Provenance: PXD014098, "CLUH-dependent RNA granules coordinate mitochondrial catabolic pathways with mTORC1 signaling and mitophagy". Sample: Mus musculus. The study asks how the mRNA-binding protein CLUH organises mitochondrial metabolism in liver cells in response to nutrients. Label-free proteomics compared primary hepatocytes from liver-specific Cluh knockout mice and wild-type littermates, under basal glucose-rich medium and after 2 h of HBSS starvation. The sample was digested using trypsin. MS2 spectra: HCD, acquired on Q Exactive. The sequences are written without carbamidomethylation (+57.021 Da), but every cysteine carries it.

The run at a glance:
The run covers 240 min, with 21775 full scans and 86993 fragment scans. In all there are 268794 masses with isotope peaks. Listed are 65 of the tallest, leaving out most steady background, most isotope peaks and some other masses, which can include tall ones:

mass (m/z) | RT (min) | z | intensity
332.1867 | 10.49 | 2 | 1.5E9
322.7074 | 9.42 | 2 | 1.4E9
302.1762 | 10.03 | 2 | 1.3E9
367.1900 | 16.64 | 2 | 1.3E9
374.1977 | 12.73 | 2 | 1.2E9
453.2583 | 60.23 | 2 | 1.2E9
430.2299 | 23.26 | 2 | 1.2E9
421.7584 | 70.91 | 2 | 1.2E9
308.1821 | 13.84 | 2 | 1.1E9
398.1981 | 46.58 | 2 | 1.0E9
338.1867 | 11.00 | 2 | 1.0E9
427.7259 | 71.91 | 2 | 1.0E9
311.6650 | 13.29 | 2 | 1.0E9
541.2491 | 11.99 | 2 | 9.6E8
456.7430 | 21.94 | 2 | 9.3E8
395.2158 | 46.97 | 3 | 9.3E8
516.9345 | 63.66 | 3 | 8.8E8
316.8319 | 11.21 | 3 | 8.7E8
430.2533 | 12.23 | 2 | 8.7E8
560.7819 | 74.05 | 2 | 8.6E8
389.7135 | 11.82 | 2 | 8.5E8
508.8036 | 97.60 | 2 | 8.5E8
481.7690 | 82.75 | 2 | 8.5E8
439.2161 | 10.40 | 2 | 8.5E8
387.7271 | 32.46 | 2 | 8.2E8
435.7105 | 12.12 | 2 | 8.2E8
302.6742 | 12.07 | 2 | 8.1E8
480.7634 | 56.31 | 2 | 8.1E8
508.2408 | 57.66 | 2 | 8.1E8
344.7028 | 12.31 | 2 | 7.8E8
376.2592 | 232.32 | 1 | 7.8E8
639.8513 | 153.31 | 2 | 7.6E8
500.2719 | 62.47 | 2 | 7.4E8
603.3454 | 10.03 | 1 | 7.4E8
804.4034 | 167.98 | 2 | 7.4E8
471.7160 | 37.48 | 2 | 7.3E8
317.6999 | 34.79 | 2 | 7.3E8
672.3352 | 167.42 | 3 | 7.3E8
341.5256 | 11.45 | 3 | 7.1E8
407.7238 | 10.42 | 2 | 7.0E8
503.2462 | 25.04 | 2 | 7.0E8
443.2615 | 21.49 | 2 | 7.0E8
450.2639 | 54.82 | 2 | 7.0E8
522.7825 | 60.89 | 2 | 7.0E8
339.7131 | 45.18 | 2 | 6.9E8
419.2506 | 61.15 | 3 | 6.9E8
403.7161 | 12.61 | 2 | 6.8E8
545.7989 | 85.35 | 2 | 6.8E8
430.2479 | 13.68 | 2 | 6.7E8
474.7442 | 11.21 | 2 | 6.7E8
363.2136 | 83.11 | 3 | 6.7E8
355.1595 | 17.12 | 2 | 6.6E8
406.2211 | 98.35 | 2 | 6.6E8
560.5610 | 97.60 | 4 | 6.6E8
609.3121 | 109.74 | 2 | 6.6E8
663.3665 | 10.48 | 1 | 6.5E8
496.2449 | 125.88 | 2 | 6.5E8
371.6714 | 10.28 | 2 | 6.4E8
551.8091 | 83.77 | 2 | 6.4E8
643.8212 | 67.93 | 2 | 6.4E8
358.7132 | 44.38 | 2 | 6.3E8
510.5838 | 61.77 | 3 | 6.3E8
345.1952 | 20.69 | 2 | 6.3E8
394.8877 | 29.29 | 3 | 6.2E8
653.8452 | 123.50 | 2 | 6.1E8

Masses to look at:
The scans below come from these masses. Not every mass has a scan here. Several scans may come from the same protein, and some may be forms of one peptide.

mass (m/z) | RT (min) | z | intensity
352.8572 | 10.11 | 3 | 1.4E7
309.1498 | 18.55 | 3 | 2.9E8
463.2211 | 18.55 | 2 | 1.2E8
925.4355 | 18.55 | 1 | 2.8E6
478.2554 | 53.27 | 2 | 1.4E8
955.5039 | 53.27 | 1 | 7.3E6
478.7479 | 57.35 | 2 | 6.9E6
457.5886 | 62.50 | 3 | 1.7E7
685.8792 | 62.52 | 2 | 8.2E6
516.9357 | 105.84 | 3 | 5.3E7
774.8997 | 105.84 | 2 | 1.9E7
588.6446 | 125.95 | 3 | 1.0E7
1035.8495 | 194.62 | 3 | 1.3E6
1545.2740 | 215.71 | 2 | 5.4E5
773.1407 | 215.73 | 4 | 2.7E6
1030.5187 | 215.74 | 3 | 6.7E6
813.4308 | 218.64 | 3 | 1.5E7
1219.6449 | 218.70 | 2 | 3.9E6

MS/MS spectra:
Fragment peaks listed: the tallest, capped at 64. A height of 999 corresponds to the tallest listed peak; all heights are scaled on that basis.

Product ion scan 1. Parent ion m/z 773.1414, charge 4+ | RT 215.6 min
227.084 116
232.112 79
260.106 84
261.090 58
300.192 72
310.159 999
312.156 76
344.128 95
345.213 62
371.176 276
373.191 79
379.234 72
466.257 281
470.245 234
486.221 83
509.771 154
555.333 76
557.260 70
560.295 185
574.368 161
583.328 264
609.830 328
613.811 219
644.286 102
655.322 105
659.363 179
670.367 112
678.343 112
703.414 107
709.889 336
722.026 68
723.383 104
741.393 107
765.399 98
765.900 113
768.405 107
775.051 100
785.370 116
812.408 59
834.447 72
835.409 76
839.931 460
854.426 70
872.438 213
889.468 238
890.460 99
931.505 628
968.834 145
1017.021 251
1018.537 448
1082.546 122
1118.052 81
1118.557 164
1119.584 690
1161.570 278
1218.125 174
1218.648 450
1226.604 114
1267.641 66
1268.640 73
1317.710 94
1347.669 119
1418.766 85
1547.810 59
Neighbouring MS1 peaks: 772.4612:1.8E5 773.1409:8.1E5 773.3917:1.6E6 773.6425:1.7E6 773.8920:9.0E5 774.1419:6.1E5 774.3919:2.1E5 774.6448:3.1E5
Candidate peptides:
* GQPLCVLSAMK(+226.08)METVVTSPMEGTIRK (prob. 90%)
Fragment assignments:
574.368	y(5)
703.414	y(6)
834.447	y(7)
931.505	y(8)
466.257	y(8) 2+
1018.537	y(9)
509.771	y(9) 2+
1119.584	y(10)
560.295	y(10) 2+
1218.648	y(11)
609.830	y(11) 2+
1317.710	y(12)
659.363	y(12) 2+
1418.766	y(13)
709.889	y(13) 2+
1547.810	y(14)
839.931	y(15) 2+
1017.021	y(16) 2+
678.343	y(16) 3+
1082.546	y(17) 2+
722.026	y(17) 3+
1118.052	y(18) 2+
1161.570	y(19) 2+
1218.125	y(20) 2+
812.408	y(20) 3+
1267.641	y(21) 2+
1347.669	y(22) 2+
968.834	y(24) 3+
655.322	b(6)
768.405	b(7)
765.399	y(14)-H2O 2+
765.900	y(14)-NH3 2+
232.112	CV-CO internal
260.106	CV internal
261.090	ME internal
300.192	VLS internal
371.176	PLC internal
373.191	LCV internal
470.245	PLCV internal
486.221	MK(+226.08) internal
557.260	AMK(+226.08) internal
583.328	PLCVL internal
644.286	SAMK(+226.08) internal
1118.557	y(18) 2+ M+1

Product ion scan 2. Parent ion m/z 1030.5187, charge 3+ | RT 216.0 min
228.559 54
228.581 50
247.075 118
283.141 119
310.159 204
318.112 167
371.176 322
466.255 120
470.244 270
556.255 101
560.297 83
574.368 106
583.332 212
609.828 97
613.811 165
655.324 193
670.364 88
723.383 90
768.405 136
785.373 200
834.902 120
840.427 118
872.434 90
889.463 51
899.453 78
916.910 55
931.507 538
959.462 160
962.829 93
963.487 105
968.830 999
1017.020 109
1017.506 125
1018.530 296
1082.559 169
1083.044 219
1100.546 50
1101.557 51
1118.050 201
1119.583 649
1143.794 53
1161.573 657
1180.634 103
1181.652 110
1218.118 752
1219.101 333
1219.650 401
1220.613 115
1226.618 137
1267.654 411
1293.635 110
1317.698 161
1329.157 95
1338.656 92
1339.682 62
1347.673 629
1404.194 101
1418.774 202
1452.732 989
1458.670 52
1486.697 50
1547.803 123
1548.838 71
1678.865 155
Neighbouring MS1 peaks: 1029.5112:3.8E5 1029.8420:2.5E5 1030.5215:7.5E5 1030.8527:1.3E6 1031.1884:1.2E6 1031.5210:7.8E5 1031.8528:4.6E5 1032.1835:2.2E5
Same neutral mass as scan 1, at another charge and at about the same time. The peaks in common include scan 1's y(14), y(16) 2+, y(18) 2+, y(19) 2+, y(20) 2+, y(21) 2+, y(22) 2+ and y(24) 3+.
Candidate peptides:
* GQPLCVLSAMK(+226.08)METVVTSPMEGTIRK (prob. 90%)
Fragment assignments:
574.368	y(5)
931.507	y(8)
466.255	y(8) 2+
1018.530	y(9)
1119.583	y(10)
560.297	y(10) 2+
609.828	y(11) 2+
1317.698	y(12)
1418.774	y(13)
1547.803	y(14)
1678.865	y(15)
1017.020	y(16) 2+
1118.050	y(18) 2+
1161.573	y(19) 2+
1218.118	y(20) 2+
1267.654	y(21) 2+
1347.673	y(22) 2+
1404.194	y(23) 2+
1452.732	y(24) 2+
968.830	y(24) 3+
283.141	b(3)
556.255	b(5)
655.324	b(6)
768.405	b(7)
1101.557	y(10)-H2O
1338.656	y(22)-H2O 2+
318.112	MEG internal
371.176	PLC internal
470.244	PLCV internal
583.332	PLCVL internal
670.364	PLCVLS internal

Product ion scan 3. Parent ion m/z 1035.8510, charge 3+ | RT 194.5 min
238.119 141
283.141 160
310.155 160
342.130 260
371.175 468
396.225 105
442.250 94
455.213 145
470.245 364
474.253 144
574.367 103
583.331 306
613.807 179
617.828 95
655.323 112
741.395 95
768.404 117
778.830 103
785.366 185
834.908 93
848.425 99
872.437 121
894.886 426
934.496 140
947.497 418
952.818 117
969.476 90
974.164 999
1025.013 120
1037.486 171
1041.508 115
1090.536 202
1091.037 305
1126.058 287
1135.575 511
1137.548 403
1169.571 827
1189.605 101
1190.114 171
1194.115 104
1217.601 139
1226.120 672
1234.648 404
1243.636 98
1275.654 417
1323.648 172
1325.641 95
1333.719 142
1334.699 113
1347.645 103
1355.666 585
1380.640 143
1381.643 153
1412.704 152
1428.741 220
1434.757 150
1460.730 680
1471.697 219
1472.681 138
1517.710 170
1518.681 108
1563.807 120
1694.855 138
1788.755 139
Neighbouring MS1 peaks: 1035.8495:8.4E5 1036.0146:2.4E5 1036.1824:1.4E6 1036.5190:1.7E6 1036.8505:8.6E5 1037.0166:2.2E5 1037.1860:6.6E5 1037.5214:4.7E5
Against scan 1, this peptide measures about 15.99 Da heavier. Shared peaks include that scan's b(6), b(7) and y(5). Shifted by that mass, divided by the ion's charge: scan 1's y(8) to 947.497, y(8) 2+ to 474.253, y(10) to 1135.575, y(11) to 1234.648, y(11) 2+ to 617.828.
Candidate peptides:
* GQPLCVLSAMK(+226.08)METVVTSPM(+15.99)EGTIRK (prob. 85%)
Fragment assignments:
574.367	y(5)
947.497	y(8)
474.253	y(8) 2+
1135.575	y(10)
1234.648	y(11)
617.828	y(11) 2+
1333.719	y(12)
1434.757	y(13)
1563.807	y(14)
1694.855	y(15)
1025.013	y(16) 2+
1090.536	y(17) 2+
1126.058	y(18) 2+
1169.571	y(19) 2+
1226.120	y(20) 2+
1275.654	y(21) 2+
1355.666	y(22) 2+
1460.730	y(24) 2+
283.141	b(3)
396.225	b(4)
655.323	b(6)
768.404	b(7)
1194.115	y(20)-CH4SO 2+
1471.697	b(25)-NH3 2+
371.175	PLC internal
470.245	PLCV internal
583.331	PLCVL internal
1091.037	y(17) 2+ M+1

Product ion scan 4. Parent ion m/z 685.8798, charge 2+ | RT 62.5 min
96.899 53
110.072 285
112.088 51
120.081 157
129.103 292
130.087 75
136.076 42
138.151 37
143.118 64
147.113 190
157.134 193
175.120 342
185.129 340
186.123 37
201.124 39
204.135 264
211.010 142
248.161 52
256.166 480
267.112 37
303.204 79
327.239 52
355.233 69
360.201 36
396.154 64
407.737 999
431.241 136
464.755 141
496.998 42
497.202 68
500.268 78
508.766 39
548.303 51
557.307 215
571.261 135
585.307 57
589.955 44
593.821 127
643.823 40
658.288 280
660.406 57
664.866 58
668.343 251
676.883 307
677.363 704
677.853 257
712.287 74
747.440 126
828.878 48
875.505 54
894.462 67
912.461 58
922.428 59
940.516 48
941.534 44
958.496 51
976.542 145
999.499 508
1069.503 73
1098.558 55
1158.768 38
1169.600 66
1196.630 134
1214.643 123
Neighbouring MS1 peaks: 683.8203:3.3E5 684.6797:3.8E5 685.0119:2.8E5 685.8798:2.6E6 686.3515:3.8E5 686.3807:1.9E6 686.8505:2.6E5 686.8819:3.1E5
Candidate peptides:
* ALAVSDLNRAGQR (prob. 99%)
Fragment assignments:
175.120	y(1)
360.201	y(3)
431.241	y(4)
407.737	y(7) 2+
508.766	y(9) 2+
593.821	y(11) 2+
185.129	b(2)
256.166	b(3)
355.233	b(4)
940.516	b(9)
1196.630	b(12)
912.461	y(8)-NH3
999.499	y(9)-NH3
1098.558	y(10)-NH3
1169.600	y(11)-NH3
585.307	y(11)-NH3 2+
157.134	a(2)
327.239	a(4)
676.883	p-H2O 2+
677.363	p-NH3 2+
112.088	Imm-R-NH3

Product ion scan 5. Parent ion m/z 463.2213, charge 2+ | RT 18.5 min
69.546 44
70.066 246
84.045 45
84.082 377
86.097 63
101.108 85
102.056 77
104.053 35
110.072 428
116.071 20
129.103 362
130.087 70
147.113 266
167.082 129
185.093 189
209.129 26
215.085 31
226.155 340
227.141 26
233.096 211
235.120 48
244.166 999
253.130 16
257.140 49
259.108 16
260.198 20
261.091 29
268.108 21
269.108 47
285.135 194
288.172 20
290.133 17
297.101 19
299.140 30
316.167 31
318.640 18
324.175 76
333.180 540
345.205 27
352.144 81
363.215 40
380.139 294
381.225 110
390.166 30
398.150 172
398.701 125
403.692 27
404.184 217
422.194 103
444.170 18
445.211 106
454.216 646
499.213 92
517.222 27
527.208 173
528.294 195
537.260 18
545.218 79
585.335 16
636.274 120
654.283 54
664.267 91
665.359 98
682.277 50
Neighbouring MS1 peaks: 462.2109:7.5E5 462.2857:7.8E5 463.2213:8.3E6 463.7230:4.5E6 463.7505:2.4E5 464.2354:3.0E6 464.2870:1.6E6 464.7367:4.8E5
Candidate peptides:
* EMHFHPK (prob. 99%)
Fragment assignments:
147.113	y(1)
244.166	y(2)
381.225	y(3)
528.294	y(4)
665.359	y(5)
333.180	y(5) 2+
398.701	y(6) 2+
261.091	b(2)
398.150	b(3)
545.218	b(4)
682.277	b(5)
390.166	b(6) 2+
129.103	y(1)-H2O
130.087	y(1)-NH3
226.155	y(2)-H2O
227.141	y(2)-NH3
363.215	y(3)-H2O
380.139	b(3)-H2O
527.208	b(4)-H2O
664.267	b(5)-H2O
102.056	a(1)
233.096	a(2)
517.222	a(4)
654.283	a(5)
454.216	p-H2O 2+
235.120	HP internal
257.140	HF-CO internal
269.108	MH internal
285.135	HF internal
422.194	HFH internal
70.066	Imm-P
84.045	Imm-E-H2O
84.082	Imm-K-NH3
101.108	Imm-K
104.053	Imm-M
110.072	Imm-H

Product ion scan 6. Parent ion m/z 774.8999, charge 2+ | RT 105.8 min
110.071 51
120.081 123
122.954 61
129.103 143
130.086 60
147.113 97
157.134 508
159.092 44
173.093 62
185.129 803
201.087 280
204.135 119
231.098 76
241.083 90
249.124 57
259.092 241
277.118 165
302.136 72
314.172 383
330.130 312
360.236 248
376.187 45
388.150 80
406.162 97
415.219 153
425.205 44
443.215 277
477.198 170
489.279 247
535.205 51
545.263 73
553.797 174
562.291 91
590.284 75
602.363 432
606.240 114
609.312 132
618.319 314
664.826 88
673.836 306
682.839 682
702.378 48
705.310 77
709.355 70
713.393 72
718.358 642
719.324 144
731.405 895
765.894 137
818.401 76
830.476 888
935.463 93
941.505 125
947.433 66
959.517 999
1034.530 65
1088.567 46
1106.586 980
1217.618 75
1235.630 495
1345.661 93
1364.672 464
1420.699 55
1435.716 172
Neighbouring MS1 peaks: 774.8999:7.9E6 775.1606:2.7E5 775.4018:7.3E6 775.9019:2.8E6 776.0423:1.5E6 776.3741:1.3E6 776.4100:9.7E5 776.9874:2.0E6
Candidate peptides:
* IAEEFEVELERGK (prob. 99%)
Fragment assignments:
147.113	y(1)
204.135	y(2)
360.236	y(3)
489.279	y(4)
602.363	y(5)
731.405	y(6)
830.476	y(7)
959.517	y(8)
1106.586	y(9)
553.797	y(9) 2+
1235.630	y(10)
618.319	y(10) 2+
1364.672	y(11)
682.839	y(11) 2+
1435.716	y(12)
718.358	y(12) 2+
185.129	b(2)
314.172	b(3)
443.215	b(4)
590.284	b(5)
719.324	b(6)
818.401	b(7)
947.433	b(8)
1345.661	b(11)
129.103	y(1)-H2O
130.086	y(1)-NH3
713.393	y(6)-H2O
941.505	y(8)-H2O
1088.567	y(9)-H2O
1217.618	y(10)-H2O
609.312	y(10)-H2O 2+
673.836	y(11)-H2O 2+
709.355	y(12)-H2O 2+
425.205	b(4)-H2O
664.826	b(11)-NH3 2+
157.134	a(2)
415.219	a(4)
562.291	a(5)
765.894	p-H2O 2+
173.093	AE-CO internal
201.087	AE internal
231.098	EE-CO internal
241.083	EE-H2O internal
249.124	EF-CO internal
259.092	EE internal
277.118	EF internal
330.130	AEE internal
376.187	FEV internal
388.150	EEF-H2O internal
406.162	EEF internal
477.198	AEEF internal
535.205	EEFE internal
120.081	Imm-F

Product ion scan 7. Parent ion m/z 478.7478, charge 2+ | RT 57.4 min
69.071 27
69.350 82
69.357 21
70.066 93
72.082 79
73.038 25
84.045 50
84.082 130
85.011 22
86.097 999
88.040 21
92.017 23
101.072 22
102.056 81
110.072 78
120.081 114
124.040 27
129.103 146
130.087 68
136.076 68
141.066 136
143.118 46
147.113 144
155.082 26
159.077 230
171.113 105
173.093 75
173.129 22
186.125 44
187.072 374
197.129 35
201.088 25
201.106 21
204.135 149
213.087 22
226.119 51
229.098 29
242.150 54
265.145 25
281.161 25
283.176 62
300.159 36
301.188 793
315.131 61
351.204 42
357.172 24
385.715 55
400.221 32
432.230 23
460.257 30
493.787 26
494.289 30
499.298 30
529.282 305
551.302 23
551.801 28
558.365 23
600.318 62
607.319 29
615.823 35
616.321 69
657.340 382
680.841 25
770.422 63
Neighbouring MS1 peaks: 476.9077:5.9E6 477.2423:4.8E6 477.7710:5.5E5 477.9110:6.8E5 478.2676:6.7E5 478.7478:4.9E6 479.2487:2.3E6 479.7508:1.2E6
Candidate peptides:
* GQ(+0.98)IGAPMPGK (prob. 99%)
Fragment assignments:
147.113	y(1)
204.135	y(2)
301.188	y(3)
432.230	y(4)
529.282	y(5)
265.145	y(5) 2+
600.318	y(6)
657.340	y(7)
770.422	y(8)
385.715	y(8) 2+
187.072	b(2)
300.159	b(3)
129.103	y(1)-H2O
130.087	y(1)-NH3
186.125	y(2)-H2O
283.176	y(3)-H2O
159.077	a(2)
143.118	IG-CO internal
155.082	PG internal
171.113	IG internal
226.119	GAP internal
242.150	IGA internal
70.066	Imm-P
84.082	Imm-K-NH3
86.097	Imm-L/I

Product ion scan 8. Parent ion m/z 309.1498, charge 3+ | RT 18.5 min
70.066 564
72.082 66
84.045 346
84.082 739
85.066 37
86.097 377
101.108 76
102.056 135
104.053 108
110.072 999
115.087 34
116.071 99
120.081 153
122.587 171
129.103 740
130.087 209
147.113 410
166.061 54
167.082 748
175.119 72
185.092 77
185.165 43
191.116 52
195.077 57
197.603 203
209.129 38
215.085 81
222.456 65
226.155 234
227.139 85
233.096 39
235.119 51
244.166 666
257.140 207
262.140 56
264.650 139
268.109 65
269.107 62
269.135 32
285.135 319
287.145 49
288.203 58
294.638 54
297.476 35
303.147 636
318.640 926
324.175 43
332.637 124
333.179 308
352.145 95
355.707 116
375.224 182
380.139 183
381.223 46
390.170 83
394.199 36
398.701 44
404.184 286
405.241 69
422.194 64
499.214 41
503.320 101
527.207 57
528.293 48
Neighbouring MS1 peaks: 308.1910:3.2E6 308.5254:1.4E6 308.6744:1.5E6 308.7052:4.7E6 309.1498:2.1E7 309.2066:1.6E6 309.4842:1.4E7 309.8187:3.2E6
Same neutral mass as scan 5, in a different charge state and at about the same time. The peaks in common include that scan's b(6) 2+, y(1), y(2), y(3), y(4), y(5) 2+ and y(6) 2+.
Candidate peptides:
* EMHFHPK (prob. 99%)
Fragment assignments:
147.113	y(1)
244.166	y(2)
122.587	y(2) 2+
381.223	y(3)
191.116	y(3) 2+
528.293	y(4)
264.650	y(4) 2+
333.179	y(5) 2+
222.456	y(5) 3+
398.701	y(6) 2+
390.170	b(6) 2+
129.103	y(1)-H2O
130.087	y(1)-NH3
226.155	y(2)-H2O
227.139	y(2)-NH3
380.139	b(3)-H2O
527.207	b(4)-H2O
332.637	b(5)-H2O 2+
102.056	a(1)
233.096	a(2)
303.147	p-H2O 3+
235.119	HP internal
257.140	HF-CO internal
269.107	MH internal
285.135	HF internal
422.194	HFH internal
70.066	Imm-P
84.045	Imm-E-H2O
84.082	Imm-K-NH3
101.108	Imm-K
104.053	Imm-M
110.072	Imm-H
120.081	Imm-F

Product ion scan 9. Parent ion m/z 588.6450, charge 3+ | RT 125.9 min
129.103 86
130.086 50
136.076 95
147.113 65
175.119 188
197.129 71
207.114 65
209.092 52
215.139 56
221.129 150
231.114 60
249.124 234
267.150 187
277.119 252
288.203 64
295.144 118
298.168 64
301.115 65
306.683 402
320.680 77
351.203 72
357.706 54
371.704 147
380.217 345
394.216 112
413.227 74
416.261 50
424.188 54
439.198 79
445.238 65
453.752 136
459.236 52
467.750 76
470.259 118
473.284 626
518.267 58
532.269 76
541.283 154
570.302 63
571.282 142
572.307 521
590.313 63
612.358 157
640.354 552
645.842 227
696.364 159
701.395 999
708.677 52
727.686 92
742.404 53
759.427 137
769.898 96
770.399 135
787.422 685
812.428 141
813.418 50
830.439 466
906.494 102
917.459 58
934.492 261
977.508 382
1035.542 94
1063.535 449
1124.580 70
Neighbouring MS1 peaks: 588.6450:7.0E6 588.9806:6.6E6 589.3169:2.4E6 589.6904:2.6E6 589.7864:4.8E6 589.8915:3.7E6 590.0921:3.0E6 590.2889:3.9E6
Candidate peptides:
* AGQRQVFFELN(+0.98)GQLR (prob. 98%)
Fragment assignments:
175.119	y(1)
288.203	y(2)
416.261	y(3)
473.284	y(4)
701.395	y(6)
351.203	y(6) 2+
830.439	y(7)
977.508	y(8)
1124.580	y(9)
413.227	b(4)
207.114	b(4) 2+
541.283	b(5)
640.354	b(6)
320.680	b(6) 2+
787.422	b(7)
394.216	b(7) 2+
934.492	b(8)
467.750	b(8) 2+
1063.535	b(9)
532.269	b(9) 2+
571.282	y(5)-NH3
812.428	y(7)-H2O
813.418	y(7)-NH3
770.399	b(7)-NH3
917.459	b(8)-NH3
459.236	b(8)-NH3 2+
612.358	a(6)
759.427	a(7)
906.494	a(8)
1035.542	a(9)
249.124	FE-CO internal
267.150	FF-CO internal
277.119	FE internal
295.144	FF internal
301.115	N(+0.98)GQ internal
424.188	FFE internal

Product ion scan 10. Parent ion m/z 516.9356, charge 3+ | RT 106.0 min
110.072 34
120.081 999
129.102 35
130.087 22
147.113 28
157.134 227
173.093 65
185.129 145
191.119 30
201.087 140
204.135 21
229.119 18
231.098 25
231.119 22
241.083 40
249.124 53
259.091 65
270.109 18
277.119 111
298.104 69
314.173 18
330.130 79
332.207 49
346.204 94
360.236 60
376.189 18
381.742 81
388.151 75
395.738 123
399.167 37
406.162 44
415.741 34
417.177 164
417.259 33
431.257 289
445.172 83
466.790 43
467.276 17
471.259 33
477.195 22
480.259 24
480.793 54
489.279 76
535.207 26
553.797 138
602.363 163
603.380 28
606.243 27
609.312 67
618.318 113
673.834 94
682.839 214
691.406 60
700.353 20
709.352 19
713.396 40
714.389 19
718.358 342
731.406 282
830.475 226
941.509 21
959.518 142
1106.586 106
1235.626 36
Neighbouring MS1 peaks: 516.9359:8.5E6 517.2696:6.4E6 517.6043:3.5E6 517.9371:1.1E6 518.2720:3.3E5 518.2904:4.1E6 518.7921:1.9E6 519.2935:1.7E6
The same neutral mass as scan 6, in a different charge state and at about the same time. Shared peaks include that scan's y(7), y(8), y(9), y(9) 2+, y(10), y(10) 2+, y(11) 2+ and y(12) 2+.
Candidate peptides:
* IAEEFEVELERGK (prob. 99%)
Fragment assignments:
147.113	y(1)
204.135	y(2)
360.236	y(3)
489.279	y(4)
602.363	y(5)
731.406	y(6)
830.475	y(7)
415.741	y(7) 2+
959.518	y(8)
480.259	y(8) 2+
1106.586	y(9)
553.797	y(9) 2+
1235.626	y(10)
618.318	y(10) 2+
682.839	y(11) 2+
718.358	y(12) 2+
185.129	b(2)
314.173	b(3)
129.102	y(1)-H2O
130.087	y(1)-NH3
713.396	y(6)-H2O
941.509	y(8)-H2O
609.312	y(10)-H2O 2+
673.834	y(11)-H2O 2+
709.352	y(12)-H2O 2+
157.134	a(2)
173.093	AE-CO internal
201.087	AE internal
229.119	EV internal
231.098	EE-CO internal
241.083	EE-H2O internal
249.124	EF-CO internal
259.091	EE internal
277.119	EF internal
330.130	AEE internal
376.189	FEV internal
388.151	EEF-H2O internal
406.162	EEF internal
535.207	EEFE internal
120.081	Imm-F

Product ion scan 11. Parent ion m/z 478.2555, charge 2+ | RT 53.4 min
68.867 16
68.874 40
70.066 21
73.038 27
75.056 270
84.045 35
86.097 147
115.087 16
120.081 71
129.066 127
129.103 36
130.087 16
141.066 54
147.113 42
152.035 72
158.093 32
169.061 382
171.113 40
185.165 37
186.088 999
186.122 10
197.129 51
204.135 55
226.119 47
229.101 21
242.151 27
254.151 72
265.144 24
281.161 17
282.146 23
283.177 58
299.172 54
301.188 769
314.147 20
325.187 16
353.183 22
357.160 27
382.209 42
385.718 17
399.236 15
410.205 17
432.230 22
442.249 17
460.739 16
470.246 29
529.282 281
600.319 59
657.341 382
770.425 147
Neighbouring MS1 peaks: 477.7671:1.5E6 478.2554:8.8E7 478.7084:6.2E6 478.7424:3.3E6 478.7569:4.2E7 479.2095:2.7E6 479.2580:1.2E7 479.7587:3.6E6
Relative to scan 7, the neutral mass is about 0.98 Da lighter. Shared peaks include scan 7's y(3), y(4), y(5), y(5) 2+, y(6), y(7), y(8) and y(8) 2+. Moved by the same mass: scan 7's b(2) to 186.088, b(3) to 299.172.
Candidate peptides:
* GQIGAPMPGK (prob. 99%)
Fragment assignments:
147.113	y(1)
204.135	y(2)
301.188	y(3)
432.230	y(4)
529.282	y(5)
265.144	y(5) 2+
600.319	y(6)
657.341	y(7)
770.425	y(8)
385.718	y(8) 2+
186.088	b(2)
299.172	b(3)
129.103	y(1)-H2O
130.087	y(1)-NH3
186.122	y(2)-H2O
283.177	y(3)-H2O
169.061	b(2)-NH3
281.161	b(3)-H2O
282.146	b(3)-NH3
410.205	b(5)-NH3
158.093	a(2)
129.066	GA internal
171.113	IG internal
226.119	GAP internal
229.101	PM internal
242.151	QI internal
357.160	GAPM internal
70.066	Imm-P
84.045	Imm-Q-NH3
86.097	Imm-L/I

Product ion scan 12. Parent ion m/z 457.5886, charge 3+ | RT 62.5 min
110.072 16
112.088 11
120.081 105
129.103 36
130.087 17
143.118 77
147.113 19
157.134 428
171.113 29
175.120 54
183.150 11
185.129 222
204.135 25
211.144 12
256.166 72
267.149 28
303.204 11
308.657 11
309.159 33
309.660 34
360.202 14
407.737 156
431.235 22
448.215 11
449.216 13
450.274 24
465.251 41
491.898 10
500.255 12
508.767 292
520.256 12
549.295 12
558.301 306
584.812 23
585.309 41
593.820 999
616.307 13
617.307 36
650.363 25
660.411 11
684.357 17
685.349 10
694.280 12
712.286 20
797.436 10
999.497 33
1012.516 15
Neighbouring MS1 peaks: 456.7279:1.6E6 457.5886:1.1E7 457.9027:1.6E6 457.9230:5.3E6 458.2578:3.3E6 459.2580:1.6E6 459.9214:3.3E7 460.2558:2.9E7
Same neutral mass as scan 4, at another charge and at about the same time. Shared peaks include that scan's b(2), b(3), y(1), y(3), y(4), y(7) 2+, y(9) 2+ and y(11) 2+.
Candidate peptides:
* ALAVSDLNRAGQR (prob. 99%)
Fragment assignments:
175.120	y(1)
360.202	y(3)
431.235	y(4)
407.737	y(7) 2+
465.251	y(8) 2+
508.767	y(9) 2+
558.301	y(10) 2+
593.820	y(11) 2+
650.363	y(12) 2+
185.129	b(2)
256.166	b(3)
684.357	y(6)-NH3
797.436	y(7)-NH3
999.497	y(9)-NH3
500.255	y(9)-NH3 2+
549.295	y(10)-H2O 2+
584.812	y(11)-H2O 2+
585.309	y(11)-NH3 2+
157.134	a(2)
143.118	AV-CO internal
171.113	AV internal
112.088	Imm-R-NH3

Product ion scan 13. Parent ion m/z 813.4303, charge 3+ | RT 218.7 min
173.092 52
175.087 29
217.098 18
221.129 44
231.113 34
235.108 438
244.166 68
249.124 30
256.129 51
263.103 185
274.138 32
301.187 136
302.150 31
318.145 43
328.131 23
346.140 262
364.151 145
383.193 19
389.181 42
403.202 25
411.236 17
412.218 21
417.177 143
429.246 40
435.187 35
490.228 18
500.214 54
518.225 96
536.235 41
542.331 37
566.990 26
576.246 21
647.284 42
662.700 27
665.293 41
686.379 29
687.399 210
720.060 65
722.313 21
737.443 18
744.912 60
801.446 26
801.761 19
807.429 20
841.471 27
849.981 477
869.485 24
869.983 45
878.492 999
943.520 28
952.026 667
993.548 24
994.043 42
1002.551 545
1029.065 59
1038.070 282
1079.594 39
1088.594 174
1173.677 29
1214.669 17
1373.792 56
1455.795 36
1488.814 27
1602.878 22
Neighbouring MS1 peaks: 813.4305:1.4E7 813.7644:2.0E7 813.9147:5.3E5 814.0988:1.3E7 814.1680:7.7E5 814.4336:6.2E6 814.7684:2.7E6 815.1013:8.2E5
Candidate peptides:
* DFTATFGPLDSLNTRLFLQGPK (prob. 99%)
Fragment assignments:
244.166	y(2)
301.187	y(3)
429.246	y(4)
542.331	y(5)
1173.677	y(10)
1373.792	y(12)
687.399	y(12) 2+
1488.814	y(13)
744.912	y(13) 2+
849.981	y(15) 2+
878.492	y(16) 2+
952.026	y(17) 2+
1002.551	y(18) 2+
1038.070	y(19) 2+
1088.594	y(20) 2+
263.103	b(2)
364.151	b(3)
435.187	b(4)
536.235	b(5)
411.236	y(4)-H2O
412.218	y(4)-NH3
841.471	y(15)-NH3 2+
869.485	y(16)-H2O 2+
869.983	y(16)-NH3 2+
943.520	y(17)-NH3 2+
993.548	y(18)-H2O 2+
994.043	y(18)-NH3 2+
1029.065	y(19)-H2O 2+
1079.594	y(20)-H2O 2+
346.140	b(3)-H2O
417.177	b(4)-H2O
518.225	b(5)-H2O
665.293	b(6)-H2O
722.313	b(7)-H2O
235.108	a(2)
807.429	p-H2O 3+
173.092	TA internal
221.129	FT-CO internal
231.113	FT-H2O internal
249.124	FT internal
256.129	TAT-H2O internal
274.138	TAT internal
302.150	FGP internal
383.193	GPLD internal

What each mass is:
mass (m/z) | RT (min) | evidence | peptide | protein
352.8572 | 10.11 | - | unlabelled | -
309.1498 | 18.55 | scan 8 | EMHFHPK | Pc
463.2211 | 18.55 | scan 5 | EMHFHPK | Pc
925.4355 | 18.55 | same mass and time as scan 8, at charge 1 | EMHFHPK | Pc
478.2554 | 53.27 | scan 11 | GQIGAPMPGK | Pc
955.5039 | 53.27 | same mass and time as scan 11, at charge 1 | GQIGAPMPGK | Pc
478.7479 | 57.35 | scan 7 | GQ(+0.98)IGAPMPGK | Pc
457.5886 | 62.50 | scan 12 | ALAVSDLNRAGQR | Pc
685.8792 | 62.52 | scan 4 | ALAVSDLNRAGQR | Pc
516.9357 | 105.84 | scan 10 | IAEEFEVELERGK | Pc
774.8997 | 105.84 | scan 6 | IAEEFEVELERGK | Pc
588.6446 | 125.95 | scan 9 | AGQRQVFFELN(+0.98)GQLR | Pc
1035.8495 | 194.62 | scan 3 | GQPLCVLSAMK(+226.08)METVVTSPM(+15.99)EGTIRK | Pc
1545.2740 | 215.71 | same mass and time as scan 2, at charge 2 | GQPLCVLSAMK(+226.08)METVVTSPMEGTIRK | Pc
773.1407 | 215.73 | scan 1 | GQPLCVLSAMK(+226.08)METVVTSPMEGTIRK | Pc
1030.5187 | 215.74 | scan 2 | GQPLCVLSAMK(+226.08)METVVTSPMEGTIRK | Pc
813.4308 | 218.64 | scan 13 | DFTATFGPLDSLNTRLFLQGPK | Pc
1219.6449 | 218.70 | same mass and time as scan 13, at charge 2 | DFTATFGPLDSLNTRLFLQGPK | Pc

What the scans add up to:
- Scans 1, 2, 3, 4, 5, 6, 7, 8, 9, 10, 11, 12 and 13: 7 peptides of Pyruvate carboxylase, mitochondrial (Pc, Q05920). These scans cover residues 1022-1056, 1062-1085, 1097-1103, 1110-1119 and 1134-1159 of its 1178 residues.